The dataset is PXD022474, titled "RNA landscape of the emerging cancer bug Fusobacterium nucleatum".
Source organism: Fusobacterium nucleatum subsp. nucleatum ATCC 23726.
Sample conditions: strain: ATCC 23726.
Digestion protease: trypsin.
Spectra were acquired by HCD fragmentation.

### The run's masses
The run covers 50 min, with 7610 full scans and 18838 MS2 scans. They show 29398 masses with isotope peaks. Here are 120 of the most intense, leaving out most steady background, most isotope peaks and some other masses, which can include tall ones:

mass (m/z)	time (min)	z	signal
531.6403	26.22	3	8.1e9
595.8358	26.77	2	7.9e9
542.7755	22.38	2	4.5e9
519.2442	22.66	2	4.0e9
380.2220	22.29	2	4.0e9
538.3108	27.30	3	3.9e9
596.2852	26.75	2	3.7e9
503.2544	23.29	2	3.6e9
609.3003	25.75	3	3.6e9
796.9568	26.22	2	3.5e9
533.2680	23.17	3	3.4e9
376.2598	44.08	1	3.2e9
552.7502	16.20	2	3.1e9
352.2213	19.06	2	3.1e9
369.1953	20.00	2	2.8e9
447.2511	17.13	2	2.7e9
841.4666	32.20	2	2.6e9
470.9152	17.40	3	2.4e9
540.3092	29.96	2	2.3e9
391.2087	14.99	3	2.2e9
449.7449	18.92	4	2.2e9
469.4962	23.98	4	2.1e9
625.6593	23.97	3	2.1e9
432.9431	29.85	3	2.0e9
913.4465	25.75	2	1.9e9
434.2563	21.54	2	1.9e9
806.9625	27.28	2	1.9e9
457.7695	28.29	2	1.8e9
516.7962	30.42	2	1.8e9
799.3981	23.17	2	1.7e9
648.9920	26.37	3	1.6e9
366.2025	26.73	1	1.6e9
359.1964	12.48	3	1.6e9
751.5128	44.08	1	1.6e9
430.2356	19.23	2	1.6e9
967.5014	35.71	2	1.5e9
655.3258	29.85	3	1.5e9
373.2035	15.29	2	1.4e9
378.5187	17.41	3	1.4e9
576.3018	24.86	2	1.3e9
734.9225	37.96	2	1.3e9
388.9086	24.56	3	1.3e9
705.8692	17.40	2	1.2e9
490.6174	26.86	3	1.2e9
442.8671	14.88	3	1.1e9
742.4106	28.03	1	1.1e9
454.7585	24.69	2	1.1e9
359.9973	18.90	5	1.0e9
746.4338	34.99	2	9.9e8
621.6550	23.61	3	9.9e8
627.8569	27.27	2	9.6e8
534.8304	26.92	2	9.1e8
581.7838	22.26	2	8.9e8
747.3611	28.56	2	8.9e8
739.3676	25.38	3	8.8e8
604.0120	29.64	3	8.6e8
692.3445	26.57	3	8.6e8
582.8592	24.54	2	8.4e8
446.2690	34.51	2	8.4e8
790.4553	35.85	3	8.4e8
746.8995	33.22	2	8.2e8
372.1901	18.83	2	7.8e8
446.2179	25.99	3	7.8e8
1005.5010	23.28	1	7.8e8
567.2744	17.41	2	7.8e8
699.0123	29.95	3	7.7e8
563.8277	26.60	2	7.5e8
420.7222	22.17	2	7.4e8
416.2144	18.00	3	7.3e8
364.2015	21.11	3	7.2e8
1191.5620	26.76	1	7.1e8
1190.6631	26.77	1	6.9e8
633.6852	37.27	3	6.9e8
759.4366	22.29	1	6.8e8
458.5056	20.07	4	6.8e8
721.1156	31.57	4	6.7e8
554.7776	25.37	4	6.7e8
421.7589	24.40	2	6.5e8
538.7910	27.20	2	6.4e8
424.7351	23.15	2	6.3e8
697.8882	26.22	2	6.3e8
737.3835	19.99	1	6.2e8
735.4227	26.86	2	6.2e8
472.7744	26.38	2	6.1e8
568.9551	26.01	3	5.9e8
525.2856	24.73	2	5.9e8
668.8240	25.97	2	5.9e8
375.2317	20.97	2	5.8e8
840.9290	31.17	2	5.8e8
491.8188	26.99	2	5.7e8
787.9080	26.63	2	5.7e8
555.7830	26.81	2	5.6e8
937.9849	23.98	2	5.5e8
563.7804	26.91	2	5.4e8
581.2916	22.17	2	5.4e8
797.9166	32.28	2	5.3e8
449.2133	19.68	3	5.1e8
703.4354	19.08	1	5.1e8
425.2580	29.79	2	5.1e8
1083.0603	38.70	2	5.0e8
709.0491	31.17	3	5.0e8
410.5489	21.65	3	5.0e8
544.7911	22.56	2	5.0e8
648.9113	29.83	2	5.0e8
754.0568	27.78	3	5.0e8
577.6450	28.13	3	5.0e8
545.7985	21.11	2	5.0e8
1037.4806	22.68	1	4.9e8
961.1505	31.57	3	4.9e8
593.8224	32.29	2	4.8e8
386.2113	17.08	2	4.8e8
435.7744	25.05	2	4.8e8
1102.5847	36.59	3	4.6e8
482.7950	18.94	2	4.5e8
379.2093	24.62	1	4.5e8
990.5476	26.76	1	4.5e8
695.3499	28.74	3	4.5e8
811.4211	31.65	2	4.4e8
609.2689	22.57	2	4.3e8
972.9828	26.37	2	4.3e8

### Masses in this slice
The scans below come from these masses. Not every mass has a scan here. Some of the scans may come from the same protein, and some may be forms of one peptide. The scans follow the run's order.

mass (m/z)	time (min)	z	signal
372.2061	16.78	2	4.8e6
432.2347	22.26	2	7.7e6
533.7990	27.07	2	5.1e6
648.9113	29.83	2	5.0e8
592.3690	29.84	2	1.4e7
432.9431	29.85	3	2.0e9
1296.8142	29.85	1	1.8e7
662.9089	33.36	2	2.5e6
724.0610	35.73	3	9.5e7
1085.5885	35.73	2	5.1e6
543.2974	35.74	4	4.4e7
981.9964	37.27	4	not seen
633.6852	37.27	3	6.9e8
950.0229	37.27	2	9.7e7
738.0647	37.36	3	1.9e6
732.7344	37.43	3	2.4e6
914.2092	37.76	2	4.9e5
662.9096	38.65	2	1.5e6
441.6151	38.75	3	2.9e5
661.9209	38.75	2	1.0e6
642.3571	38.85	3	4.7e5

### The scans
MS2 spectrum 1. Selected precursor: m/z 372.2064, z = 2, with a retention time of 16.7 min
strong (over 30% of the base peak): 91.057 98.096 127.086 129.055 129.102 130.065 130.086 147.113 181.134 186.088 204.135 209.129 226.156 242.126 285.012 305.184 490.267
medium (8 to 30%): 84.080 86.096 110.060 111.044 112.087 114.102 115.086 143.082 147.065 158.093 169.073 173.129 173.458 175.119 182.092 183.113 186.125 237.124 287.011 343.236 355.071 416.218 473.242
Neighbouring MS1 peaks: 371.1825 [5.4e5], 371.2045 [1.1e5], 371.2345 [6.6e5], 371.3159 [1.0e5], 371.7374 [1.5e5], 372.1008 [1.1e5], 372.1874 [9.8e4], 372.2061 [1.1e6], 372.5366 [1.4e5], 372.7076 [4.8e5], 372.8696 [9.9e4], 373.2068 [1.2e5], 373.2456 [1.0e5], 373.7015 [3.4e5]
Best candidate: [Delta:H(2)C(2)]-QVGQTGK
Chance of being right: 85%
From: Electron transfer flavoprotein FAD-binding domain protein (etfA, D5RDU7)
Interpreted peaks:
m/z 305.184: y3
m/z 129.102: y1-H2O
m/z 490.267: y5
m/z 127.086: a1
m/z 204.135: y2
m/z 147.113: y1
m/z 226.156: a2
m/z 130.086: y1-NH3
m/z 84.080: K-NH3 immonium
m/z 416.218: y4-NH3
m/z 473.242: y5-NH3
m/z 186.125: y2-H2O
m/z 237.124: b2-NH3

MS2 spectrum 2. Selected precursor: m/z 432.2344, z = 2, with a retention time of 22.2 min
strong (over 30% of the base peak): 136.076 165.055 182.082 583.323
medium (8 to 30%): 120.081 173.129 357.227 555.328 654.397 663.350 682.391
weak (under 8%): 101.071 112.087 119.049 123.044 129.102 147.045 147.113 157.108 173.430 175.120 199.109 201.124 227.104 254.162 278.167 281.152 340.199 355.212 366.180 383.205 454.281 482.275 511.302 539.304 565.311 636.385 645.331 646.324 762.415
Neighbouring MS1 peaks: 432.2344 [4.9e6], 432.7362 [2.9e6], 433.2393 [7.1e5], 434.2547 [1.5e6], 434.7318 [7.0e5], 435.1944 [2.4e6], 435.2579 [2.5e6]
Best candidate: TVRPEVY
Chance of being right: 99%
From: Electron transfer flavoprotein FAD-binding domain protein (etfA, D5RDU7)
Interpreted peaks:
m/z 583.323: b5
m/z 136.076: Y immonium
m/z 182.082: y1
m/z 555.328: a5
m/z 173.129: a2
m/z 654.397: a6
m/z 357.227: b3
m/z 682.391: b6
m/z 663.350: y5
m/z 454.281: b4
m/z 227.104: int. PE
m/z 201.124: b2
m/z 383.205: int. RPE
m/z 254.162: int. RP
m/z 482.275: int. VRPE
m/z 646.324: y5-NH3
m/z 112.087: R-NH3 immonium
m/z 762.415: y6
m/z 340.199: b3-NH3
m/z 281.152: y2
m/z 565.311: b5-H2O
m/z 199.109: int. PE-CO

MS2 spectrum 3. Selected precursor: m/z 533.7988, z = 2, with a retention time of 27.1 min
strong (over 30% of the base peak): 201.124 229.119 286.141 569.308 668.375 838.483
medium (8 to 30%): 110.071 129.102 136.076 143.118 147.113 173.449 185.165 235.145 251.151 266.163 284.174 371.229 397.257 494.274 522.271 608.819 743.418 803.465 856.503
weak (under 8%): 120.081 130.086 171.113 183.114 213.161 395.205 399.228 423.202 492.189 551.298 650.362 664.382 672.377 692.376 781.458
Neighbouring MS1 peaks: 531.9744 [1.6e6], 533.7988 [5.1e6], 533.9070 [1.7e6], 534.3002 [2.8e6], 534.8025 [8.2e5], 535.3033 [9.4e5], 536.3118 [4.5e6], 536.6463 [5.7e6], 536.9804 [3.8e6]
Best candidate: DLGIVGDLHK
Chance of being right: 99%
From: Electron transfer flavoprotein FAD-binding domain protein (etfA, D5RDU7)
Interpreted peaks:
m/z 201.124: a2
m/z 286.141: b3
m/z 668.375: y6
m/z 229.119: b2
m/z 838.483: y8
m/z 569.308: y5
m/z 284.174: y2
m/z 143.118: int. LG-CO
m/z 397.257: y3
m/z 266.163: y2-H2O
m/z 129.102: y1-H2O
m/z 185.165: int. IV-CO
m/z 494.274: y4-H2O
m/z 371.229: a4
m/z 147.113: y1
m/z 110.071: H immonium
m/z 251.151: int. LH
m/z 213.161: int. IV
m/z 423.202: int. GDLH
m/z 781.458: y7
m/z 171.113: int. LG
m/z 399.228: b4
m/z 130.086: y1-NH3
m/z 650.362: y6-H2O
m/z 551.298: y5-H2O

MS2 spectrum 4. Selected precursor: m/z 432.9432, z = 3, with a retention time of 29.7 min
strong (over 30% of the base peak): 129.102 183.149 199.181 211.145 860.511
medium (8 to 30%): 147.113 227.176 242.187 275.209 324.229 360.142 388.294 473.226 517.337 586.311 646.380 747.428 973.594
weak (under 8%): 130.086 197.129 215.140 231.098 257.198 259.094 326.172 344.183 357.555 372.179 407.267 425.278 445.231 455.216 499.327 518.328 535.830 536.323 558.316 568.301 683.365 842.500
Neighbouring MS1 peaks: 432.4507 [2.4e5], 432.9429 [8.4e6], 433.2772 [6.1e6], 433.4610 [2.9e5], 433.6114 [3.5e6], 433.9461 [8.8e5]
Best candidate: ILPILTEEIKK
Chance of being right: 99%
From: Electron transfer flavoprotein FAD-binding domain protein (etfA, D5RDU7)
Interpreted peaks:
m/z 183.149: int. LP-CO
m/z 199.181: a2
m/z 860.511: y7
m/z 211.145: int. LP
m/z 129.102: y1-H2O
m/z 747.428: y6
m/z 473.226: int. LTEE
m/z 275.209: y2
m/z 360.142: int. TEE
m/z 227.176: b2
m/z 388.294: y3
m/z 973.594: y8
m/z 147.113: y1
m/z 646.380: y5
m/z 324.229: b3
m/z 242.187: int. IK
m/z 517.337: y4
m/z 231.098: int. TE
m/z 259.094: int. EE
m/z 215.140: int. LT
m/z 326.172: int. LTE-H2O
m/z 130.086: y1-NH3
m/z 257.198: y2-H2O
m/z 842.500: y7-H2O
m/z 683.365: int. PILTEE
m/z 535.830: y9(2+)
m/z 357.555: y9(3+)
m/z 425.278: int. PILT
m/z 197.129: int. LT-H2O
m/z 372.179: int. EEI
m/z 344.183: int. LTE
m/z 499.327: y4-H2O

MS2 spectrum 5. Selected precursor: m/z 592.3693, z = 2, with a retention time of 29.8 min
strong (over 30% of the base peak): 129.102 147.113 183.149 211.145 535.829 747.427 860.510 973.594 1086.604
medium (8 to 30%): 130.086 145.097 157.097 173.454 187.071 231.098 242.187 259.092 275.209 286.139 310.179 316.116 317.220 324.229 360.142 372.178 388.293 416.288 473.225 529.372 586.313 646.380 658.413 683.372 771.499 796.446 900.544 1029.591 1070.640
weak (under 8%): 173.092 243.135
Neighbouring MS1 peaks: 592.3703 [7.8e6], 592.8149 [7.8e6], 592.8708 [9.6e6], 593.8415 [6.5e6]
Compared with scan 4, the neutral mass is about 113.08 Da lighter. The two peak together, so the shorter may have broken off the longer in the ion source. Recurring here: scan 4's y1, y2, y3, y5, y6, y7, y8 and y9(2+). Moved by the same mass: scan 4's b3 to 211.145 (b2 here).
Best candidate: LPILTEEIKK
Chance of being right: 99%
From: Electron transfer flavoprotein FAD-binding domain protein (etfA, D5RDU7)
Interpreted peaks:
m/z 183.149: a2
m/z 860.510: y7
m/z 211.145: b2
m/z 747.427: y6
m/z 973.594: y8
m/z 535.829: y9(2+)
m/z 129.102: y1-H2O
m/z 147.113: y1
m/z 324.229: b3
m/z 473.225: int. LTEE
m/z 275.209: y2
m/z 360.142: int. TEE
m/z 1070.640: y9
m/z 130.086: y1-NH3
m/z 646.380: y5
m/z 388.293: y3
m/z 259.092: int. EE
m/z 231.098: int. TE
m/z 372.178: int. EEI
m/z 242.187: int. IK
m/z 796.446: b7
m/z 243.135: int. EI

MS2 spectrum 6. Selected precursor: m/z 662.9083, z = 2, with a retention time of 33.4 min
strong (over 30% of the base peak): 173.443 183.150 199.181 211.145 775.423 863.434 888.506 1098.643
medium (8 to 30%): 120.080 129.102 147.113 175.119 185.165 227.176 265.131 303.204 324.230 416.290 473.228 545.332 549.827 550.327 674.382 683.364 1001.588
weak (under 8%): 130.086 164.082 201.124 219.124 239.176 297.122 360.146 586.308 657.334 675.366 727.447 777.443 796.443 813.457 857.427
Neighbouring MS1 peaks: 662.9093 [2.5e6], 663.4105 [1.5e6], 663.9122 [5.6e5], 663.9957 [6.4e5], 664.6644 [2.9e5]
Relative to scan 4, the neutral mass is about 27.99 Da heavier. Recurring here: scan 4's b2, b3 and y1. Moved by the same mass: that scan's y2 to 303.204, y3 to 416.290, y4 to 545.332, y5 to 674.382, y6 to 775.423.
Best candidate: ILPILTEEIK[Formyl]K
Chance of being right: 90%
From: Electron transfer flavoprotein FAD-binding domain protein (etfA, D5RDU7)
Interpreted peaks:
m/z 183.150: int. LP-CO
m/z 888.506: y7
m/z 211.145: int. LP
m/z 199.181: a2
m/z 775.423: y6
m/z 1098.643: y9
m/z 303.204: y2
m/z 1001.588: y8
m/z 550.327: y9(2+)+i
m/z 227.176: b2
m/z 324.230: b3
m/z 549.827: y9(2+)
m/z 683.364: int. PILTEE
m/z 416.290: y3
m/z 674.382: y5
m/z 545.332: y4
m/z 473.228: int. LTEE
m/z 129.102: y1-H2O
m/z 147.113: y1
m/z 130.086: y1-NH3

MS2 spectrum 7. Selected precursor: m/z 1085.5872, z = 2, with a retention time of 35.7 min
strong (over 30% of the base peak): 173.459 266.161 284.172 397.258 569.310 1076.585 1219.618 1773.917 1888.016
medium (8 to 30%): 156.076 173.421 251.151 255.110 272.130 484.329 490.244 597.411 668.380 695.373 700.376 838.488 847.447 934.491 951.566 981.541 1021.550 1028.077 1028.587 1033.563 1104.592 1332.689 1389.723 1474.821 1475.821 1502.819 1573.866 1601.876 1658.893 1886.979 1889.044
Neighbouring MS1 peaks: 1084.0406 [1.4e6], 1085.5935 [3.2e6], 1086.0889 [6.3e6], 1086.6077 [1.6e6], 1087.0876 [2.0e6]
Compared with scan 3, this peptide measures about 1103.58 Da heavier. Shared peaks include that scan's y2, y3, y5, y6 and y8. Shifted by that mass: that scan's b2 to 1332.689 (b12 here), b3 to 1389.723 (b13 here), b4 to 1502.819 (b14 here).
Best candidate: DRFAPIFSVADLGIVGDLHK
Chance of being right: 99%
From: Electron transfer flavoprotein FAD-binding domain protein (etfA, D5RDU7)
Interpreted peaks:
m/z 1219.618: b11
m/z 1773.917: b17
m/z 284.172: y2
m/z 266.161: y2-H2O
m/z 397.258: y3
m/z 569.310: y5
m/z 1076.585: parent-H2O(2+)
m/z 1886.979: b18
m/z 1389.723: b13
m/z 251.151: int. LH
m/z 951.566: y9
m/z 668.380: y6
m/z 1104.592: b10
m/z 490.244: b4
m/z 1028.587: y19(2+)+i
m/z 1475.821: a14+i
m/z 1502.819: b14
m/z 1474.821: a14
m/z 695.373: b13(2+)
m/z 1033.563: b9
m/z 934.491: b8
m/z 1601.876: b15
m/z 1658.893: b16
m/z 838.488: y8
m/z 847.447: b7
m/z 255.110: b2-NH3
m/z 1332.689: b12
m/z 1028.077: y19(2+)
m/z 700.376: b6

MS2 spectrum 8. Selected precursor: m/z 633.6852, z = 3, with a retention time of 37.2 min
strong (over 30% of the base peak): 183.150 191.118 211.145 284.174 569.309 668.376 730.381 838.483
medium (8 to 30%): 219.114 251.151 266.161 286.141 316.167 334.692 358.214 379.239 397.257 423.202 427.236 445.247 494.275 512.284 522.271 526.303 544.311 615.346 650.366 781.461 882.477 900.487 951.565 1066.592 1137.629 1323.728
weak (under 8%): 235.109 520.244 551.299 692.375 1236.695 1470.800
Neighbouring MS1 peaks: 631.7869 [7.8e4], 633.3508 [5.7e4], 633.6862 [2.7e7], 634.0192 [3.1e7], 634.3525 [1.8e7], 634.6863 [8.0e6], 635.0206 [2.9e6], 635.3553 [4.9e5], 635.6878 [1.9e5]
Compared with scan 7, the neutral mass is about 271.13 Da lighter. Shared peaks include scan 7's y2, y3, y5, y6, y8 and y9. Shifted by that mass: scan 7's b4 to 219.114 (b2 here).
Best candidate: FAPIFSVADLGIVGDLHK
Chance of being right: 99%
From: Electron transfer flavoprotein FAD-binding domain protein (etfA, D5RDU7)
Interpreted peaks:
m/z 668.376: y6
m/z 569.309: y5
m/z 838.483: y8
m/z 183.150: int. PI-CO
m/z 191.118: a2
m/z 211.145: int. PI
m/z 284.174: y2
m/z 1137.629: y11
m/z 397.257: y3
m/z 1066.592: y10
m/z 781.461: y7
m/z 358.214: int. PIF
m/z 219.114: b2
m/z 951.565: y9
m/z 445.247: int. PIFS
m/z 266.161: y2-H2O
m/z 316.167: b3
m/z 334.692: y6(2+)
m/z 423.202: int. GDLH
m/z 1323.728: y13
m/z 494.275: y4-H2O
m/z 544.311: int. PIFSV
m/z 512.284: y4
m/z 286.141: int. VAD
m/z 251.151: int. LH
m/z 650.366: y6-H2O
m/z 1470.800: y14
m/z 551.299: y5-H2O
m/z 235.109: int. FS
m/z 1236.695: y12

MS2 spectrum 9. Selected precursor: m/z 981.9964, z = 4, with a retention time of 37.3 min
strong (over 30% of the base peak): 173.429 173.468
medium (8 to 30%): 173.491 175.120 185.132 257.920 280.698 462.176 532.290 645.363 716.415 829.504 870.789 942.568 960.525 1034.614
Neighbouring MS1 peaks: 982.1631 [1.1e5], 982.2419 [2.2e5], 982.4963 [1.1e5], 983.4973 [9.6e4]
Best candidate: TVRPEVYFAC[Carbamidomethyl]GISGAIQHVAGM[Oxidation]EESEFIIAINKDR as its M+1 isotope
Chance of being right: 55%
From: Electron transfer flavoprotein FAD-binding domain protein (etfA, D5RDU7), if the peptide is right
Interpreted peaks:
m/z 829.504: y7
m/z 532.290: y4
m/z 716.415: y6
m/z 645.363: y5
m/z 942.568: y8
m/z 175.120: y1

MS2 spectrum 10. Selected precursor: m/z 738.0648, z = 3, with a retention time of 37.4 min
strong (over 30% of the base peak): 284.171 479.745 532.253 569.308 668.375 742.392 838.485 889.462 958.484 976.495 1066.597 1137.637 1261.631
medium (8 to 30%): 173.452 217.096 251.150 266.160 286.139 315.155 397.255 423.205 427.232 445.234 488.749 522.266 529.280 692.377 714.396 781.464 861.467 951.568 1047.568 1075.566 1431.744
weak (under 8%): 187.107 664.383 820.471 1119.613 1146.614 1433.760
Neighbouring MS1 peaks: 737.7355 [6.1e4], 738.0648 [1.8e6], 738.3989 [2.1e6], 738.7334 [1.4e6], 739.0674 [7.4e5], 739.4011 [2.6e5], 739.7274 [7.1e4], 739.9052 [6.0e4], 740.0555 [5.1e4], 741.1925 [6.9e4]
Compared with scan 7, the neutral mass is about 42.01 Da heavier. Shared peaks include scan 7's y2, y3, y5, y6, y8 and y9. Moved by the same mass: scan 7's b4 to 532.253, b6 to 742.392, b7 to 889.462, b8 to 976.495, b9 to 1075.566.
Best candidate: [Acetyl]-DRFAPIFSVADLGIVGDLHK
Chance of being right: 80%
From: Electron transfer flavoprotein FAD-binding domain protein (etfA, D5RDU7), if the peptide is right
Interpreted peaks:
m/z 742.392: b6
m/z 838.485: y8
m/z 958.484: b8-H2O
m/z 1261.631: b11
m/z 976.495: b8
m/z 532.253: b4
m/z 668.375: y6
m/z 889.462: b7
m/z 569.308: y5
m/z 1137.637: y11
m/z 284.171: y2
m/z 1066.597: y10
m/z 479.745: b8-H2O(2+)
m/z 397.255: y3
m/z 951.568: y9
m/z 1431.744: b13
m/z 781.464: y7
m/z 315.155: b5(2+)
m/z 529.280: b9-H2O(2+)
m/z 714.396: a6
m/z 286.139: int. VAD
m/z 1075.566: b9
m/z 1047.568: a9
m/z 488.749: b8(2+)
m/z 861.467: a7
m/z 445.234: b7(2+)
m/z 251.150: int. LH
m/z 187.107: int. SV
m/z 820.471: y8-H2O
m/z 1119.613: y11-H2O
m/z 1146.614: b10

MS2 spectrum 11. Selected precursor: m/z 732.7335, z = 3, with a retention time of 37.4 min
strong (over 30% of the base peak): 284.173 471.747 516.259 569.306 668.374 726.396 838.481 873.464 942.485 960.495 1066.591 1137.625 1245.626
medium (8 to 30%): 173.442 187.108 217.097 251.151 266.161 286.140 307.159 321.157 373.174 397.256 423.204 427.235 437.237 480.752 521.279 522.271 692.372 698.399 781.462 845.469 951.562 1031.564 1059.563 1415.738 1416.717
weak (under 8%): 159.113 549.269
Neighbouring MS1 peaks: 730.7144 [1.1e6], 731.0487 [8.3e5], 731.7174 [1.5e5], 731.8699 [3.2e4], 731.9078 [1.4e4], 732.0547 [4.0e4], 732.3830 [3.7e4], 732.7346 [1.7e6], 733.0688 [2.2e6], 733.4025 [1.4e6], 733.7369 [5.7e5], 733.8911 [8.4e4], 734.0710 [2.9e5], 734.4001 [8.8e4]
Relative to scan 7, the neutral mass is about 26.02 Da heavier. Recurring here: that scan's y2, y3, y5, y6, y8 and y9. Moved by the same mass: that scan's b4 to 516.259, b6 to 726.396, b7 to 873.464, b8 to 960.495, b9 to 1059.563.
Best candidate: [Delta:H(2)C(2)]-DRFAPIFSVADLGIVGDLHK
Chance of being right: 80%
From: Electron transfer flavoprotein FAD-binding domain protein (etfA, D5RDU7), if the peptide is right
Interpreted peaks:
m/z 726.396: b6
m/z 838.481: y8
m/z 942.485: b8-H2O
m/z 1245.626: b11
m/z 960.495: b8
m/z 668.374: y6
m/z 516.259: b4
m/z 873.464: b7
m/z 569.306: y5
m/z 471.747: b8-H2O(2+)
m/z 284.173: y2
m/z 1137.625: y11
m/z 1066.591: y10
m/z 951.562: y9
m/z 397.256: y3
m/z 307.159: b5(2+)
m/z 521.279: b9-H2O(2+)
m/z 266.161: y2-H2O
m/z 781.462: y7
m/z 1415.738: b13
m/z 698.399: a6
m/z 286.140: int. VAD
m/z 480.752: b8(2+)
m/z 1031.564: a9
m/z 1059.563: b9
m/z 437.237: b7(2+)
m/z 845.469: a7
m/z 187.108: int. SV
m/z 251.151: int. LH
m/z 373.174: int. SVAD
m/z 159.113: int. SV-CO

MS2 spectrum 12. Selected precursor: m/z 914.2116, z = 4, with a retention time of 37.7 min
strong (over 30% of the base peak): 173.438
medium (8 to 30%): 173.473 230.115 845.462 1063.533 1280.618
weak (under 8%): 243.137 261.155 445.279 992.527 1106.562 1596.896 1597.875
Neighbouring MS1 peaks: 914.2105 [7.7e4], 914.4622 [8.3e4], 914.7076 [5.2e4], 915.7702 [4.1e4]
Best candidate: TVRPEVYFAC[Carbamidomethyl]GISGAIQHVAGM[Oxidation]EESEFIIAINK as its M+1 isotope
Chance of being right: 60%
From: Electron transfer flavoprotein FAD-binding domain protein (etfA, D5RDU7), if the peptide is right
Interpreted peaks:
m/z 845.462: b7
m/z 1280.618: b11
m/z 445.279: y4
m/z 992.527: b8
m/z 261.155: y2

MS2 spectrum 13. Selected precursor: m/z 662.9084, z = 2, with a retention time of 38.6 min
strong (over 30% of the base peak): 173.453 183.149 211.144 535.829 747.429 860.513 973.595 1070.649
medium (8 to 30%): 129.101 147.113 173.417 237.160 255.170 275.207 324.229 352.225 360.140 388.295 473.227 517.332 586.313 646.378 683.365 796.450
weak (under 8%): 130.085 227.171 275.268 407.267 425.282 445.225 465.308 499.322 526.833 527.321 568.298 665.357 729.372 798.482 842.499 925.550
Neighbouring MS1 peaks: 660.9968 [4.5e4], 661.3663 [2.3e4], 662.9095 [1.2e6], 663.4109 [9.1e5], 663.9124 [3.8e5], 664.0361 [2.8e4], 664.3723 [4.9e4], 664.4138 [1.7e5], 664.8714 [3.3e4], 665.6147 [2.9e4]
Relative to scan 4, the neutral mass is about 27.99 Da heavier. The peaks in common include scan 4's y2, y3, y4, y5, y6, y7, y8 and y9(2+). Moved by the same mass: scan 4's b2 to 255.170, b3 to 352.225.
Best candidate: [Formyl]-ILPILTEEIKK
Chance of being right: 90%
From: Electron transfer flavoprotein FAD-binding domain protein (etfA, D5RDU7)
Interpreted peaks:
m/z 860.513: y7
m/z 183.149: int. LP-CO
m/z 1070.649: y9
m/z 535.829: y9(2+)
m/z 211.144: int. LP
m/z 747.429: y6
m/z 973.595: y8
m/z 683.365: int. PILTEE
m/z 352.225: b3
m/z 473.227: int. LTEE
m/z 275.207: y2
m/z 129.101: y1-H2O
m/z 324.229: a3
m/z 360.140: int. TEE
m/z 255.170: b2
m/z 147.113: y1
m/z 388.295: y3
m/z 646.378: y5
m/z 517.332: y4
m/z 237.160: b2-H2O
m/z 842.499: y7-H2O
m/z 465.308: b4
m/z 527.321: y9-NH3(2+)
m/z 227.171: a2
m/z 499.322: y4-H2O
m/z 130.085: y1-NH3

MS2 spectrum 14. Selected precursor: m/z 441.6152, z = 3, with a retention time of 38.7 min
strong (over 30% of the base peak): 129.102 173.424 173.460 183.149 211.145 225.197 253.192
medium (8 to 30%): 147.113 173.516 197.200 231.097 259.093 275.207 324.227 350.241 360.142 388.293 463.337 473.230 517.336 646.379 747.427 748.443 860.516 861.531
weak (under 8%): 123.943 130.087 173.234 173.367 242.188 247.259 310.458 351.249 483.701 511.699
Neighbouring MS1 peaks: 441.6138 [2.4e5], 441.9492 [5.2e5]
Compared with scan 4, this peptide measures about 26.02 Da heavier. The peaks in common include scan 4's y1, y2, y3, y4, y5, y6 and y7. Moved by the same mass: scan 4's b2 to 253.192, b3 to 350.241.
Best candidate: [Delta:H(2)C(2)]-ILPILTEEIKK
Chance of being right: 85%
From: Electron transfer flavoprotein FAD-binding domain protein (etfA, D5RDU7)
Interpreted peaks:
m/z 225.197: a2
m/z 253.192: b2
m/z 129.102: y1-H2O
m/z 275.207: y2
m/z 860.516: y7
m/z 747.427: y6
m/z 360.142: int. TEE
m/z 350.241: b3
m/z 646.379: y5
m/z 147.113: y1
m/z 388.293: y3
m/z 324.227: int. LPI
m/z 517.336: y4
m/z 130.087: y1-NH3

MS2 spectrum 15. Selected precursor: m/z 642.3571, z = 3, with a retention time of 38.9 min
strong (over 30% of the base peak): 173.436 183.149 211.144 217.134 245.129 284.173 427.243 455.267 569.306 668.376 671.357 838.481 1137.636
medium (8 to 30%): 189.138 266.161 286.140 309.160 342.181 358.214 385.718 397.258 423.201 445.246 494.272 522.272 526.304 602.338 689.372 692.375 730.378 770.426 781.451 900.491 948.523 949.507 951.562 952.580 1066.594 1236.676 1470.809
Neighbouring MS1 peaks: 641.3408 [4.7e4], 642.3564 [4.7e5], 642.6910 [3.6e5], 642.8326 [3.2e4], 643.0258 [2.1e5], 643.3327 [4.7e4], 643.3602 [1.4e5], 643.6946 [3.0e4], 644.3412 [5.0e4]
Relative to scan 8, the neutral mass is about 26.02 Da heavier. Recurring here: scan 8's y5, y6, y7, y8, y9, y10, y11 and y14. Shifted by that mass: scan 8's b2 to 245.129, b3 to 342.181.
Best candidate: [Delta:H(2)C(2)]-FAPIFSVADLGIVGDLHK
Chance of being right: 90%
From: Electron transfer flavoprotein FAD-binding domain protein (etfA, D5RDU7)
Interpreted peaks:
m/z 217.134: a2
m/z 838.481: y8
m/z 668.376: y6
m/z 569.306: y5
m/z 245.129: b2
m/z 183.149: int. PI-CO
m/z 211.144: int. PI
m/z 455.267: b4
m/z 284.173: y2
m/z 671.357: b6-H2O
m/z 1137.636: y11
m/z 397.258: y3
m/z 358.214: int. PIF
m/z 342.181: b3
m/z 1066.594: y10
m/z 951.562: y9
m/z 266.161: y2-H2O
m/z 602.338: b5
m/z 445.246: int. PIFS
m/z 781.451: y7
m/z 286.140: int. VAD
m/z 770.426: b7-H2O
m/z 1470.809: y14
m/z 689.372: b6
m/z 423.201: int. GDLH
m/z 494.272: y4-H2O

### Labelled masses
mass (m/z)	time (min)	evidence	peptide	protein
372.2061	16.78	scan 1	[Delta:H(2)C(2)]-QVGQTGK	etfA
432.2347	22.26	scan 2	TVRPEVY	etfA
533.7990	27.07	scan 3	DLGIVGDLHK	etfA
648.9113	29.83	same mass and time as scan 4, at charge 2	ILPILTEEIKK	etfA
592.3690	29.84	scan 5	LPILTEEIKK	etfA
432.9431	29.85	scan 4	ILPILTEEIKK	etfA
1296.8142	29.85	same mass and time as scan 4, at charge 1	ILPILTEEIKK	etfA
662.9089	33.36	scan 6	ILPILTEEIK[Formyl]K	etfA
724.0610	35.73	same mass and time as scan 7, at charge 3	DRFAPIFSVADLGIVGDLHK	etfA
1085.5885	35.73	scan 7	DRFAPIFSVADLGIVGDLHK	etfA
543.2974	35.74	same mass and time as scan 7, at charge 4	DRFAPIFSVADLGIVGDLHK	etfA
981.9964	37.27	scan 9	TVRPEVYFAC[Carbamidomethyl]GISGAIQHVAGM[Oxidation]EESEFIIAINKDR as its M+1 isotope (uncertain)	etfA, if the peptide is right
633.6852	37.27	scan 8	FAPIFSVADLGIVGDLHK	etfA
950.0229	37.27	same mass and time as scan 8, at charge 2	FAPIFSVADLGIVGDLHK	etfA
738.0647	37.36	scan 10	[Acetyl]-DRFAPIFSVADLGIVGDLHK (uncertain)	etfA, if the peptide is right
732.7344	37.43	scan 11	[Delta:H(2)C(2)]-DRFAPIFSVADLGIVGDLHK (uncertain)	etfA, if the peptide is right
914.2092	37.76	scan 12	TVRPEVYFAC[Carbamidomethyl]GISGAIQHVAGM[Oxidation]EESEFIIAINK as its M+1 isotope (uncertain)	etfA, if the peptide is right
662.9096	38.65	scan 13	[Formyl]-ILPILTEEIKK	etfA
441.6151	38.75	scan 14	[Delta:H(2)C(2)]-ILPILTEEIKK	etfA
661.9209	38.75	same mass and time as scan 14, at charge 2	[Delta:H(2)C(2)]-ILPILTEEIKK	etfA
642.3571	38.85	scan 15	[Delta:H(2)C(2)]-FAPIFSVADLGIVGDLHK	etfA

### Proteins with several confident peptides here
- Scans 1, 2, 3, 4, 5, 6, 7, 8, 13, 14 and 15: 7 peptides of Electron transfer flavoprotein FAD-binding domain protein (etfA, D5RDU7). These scans cover residues 316-329 and 356-386 of its 391 residues. Scans 9, 10, 11 and 12 may belong here too.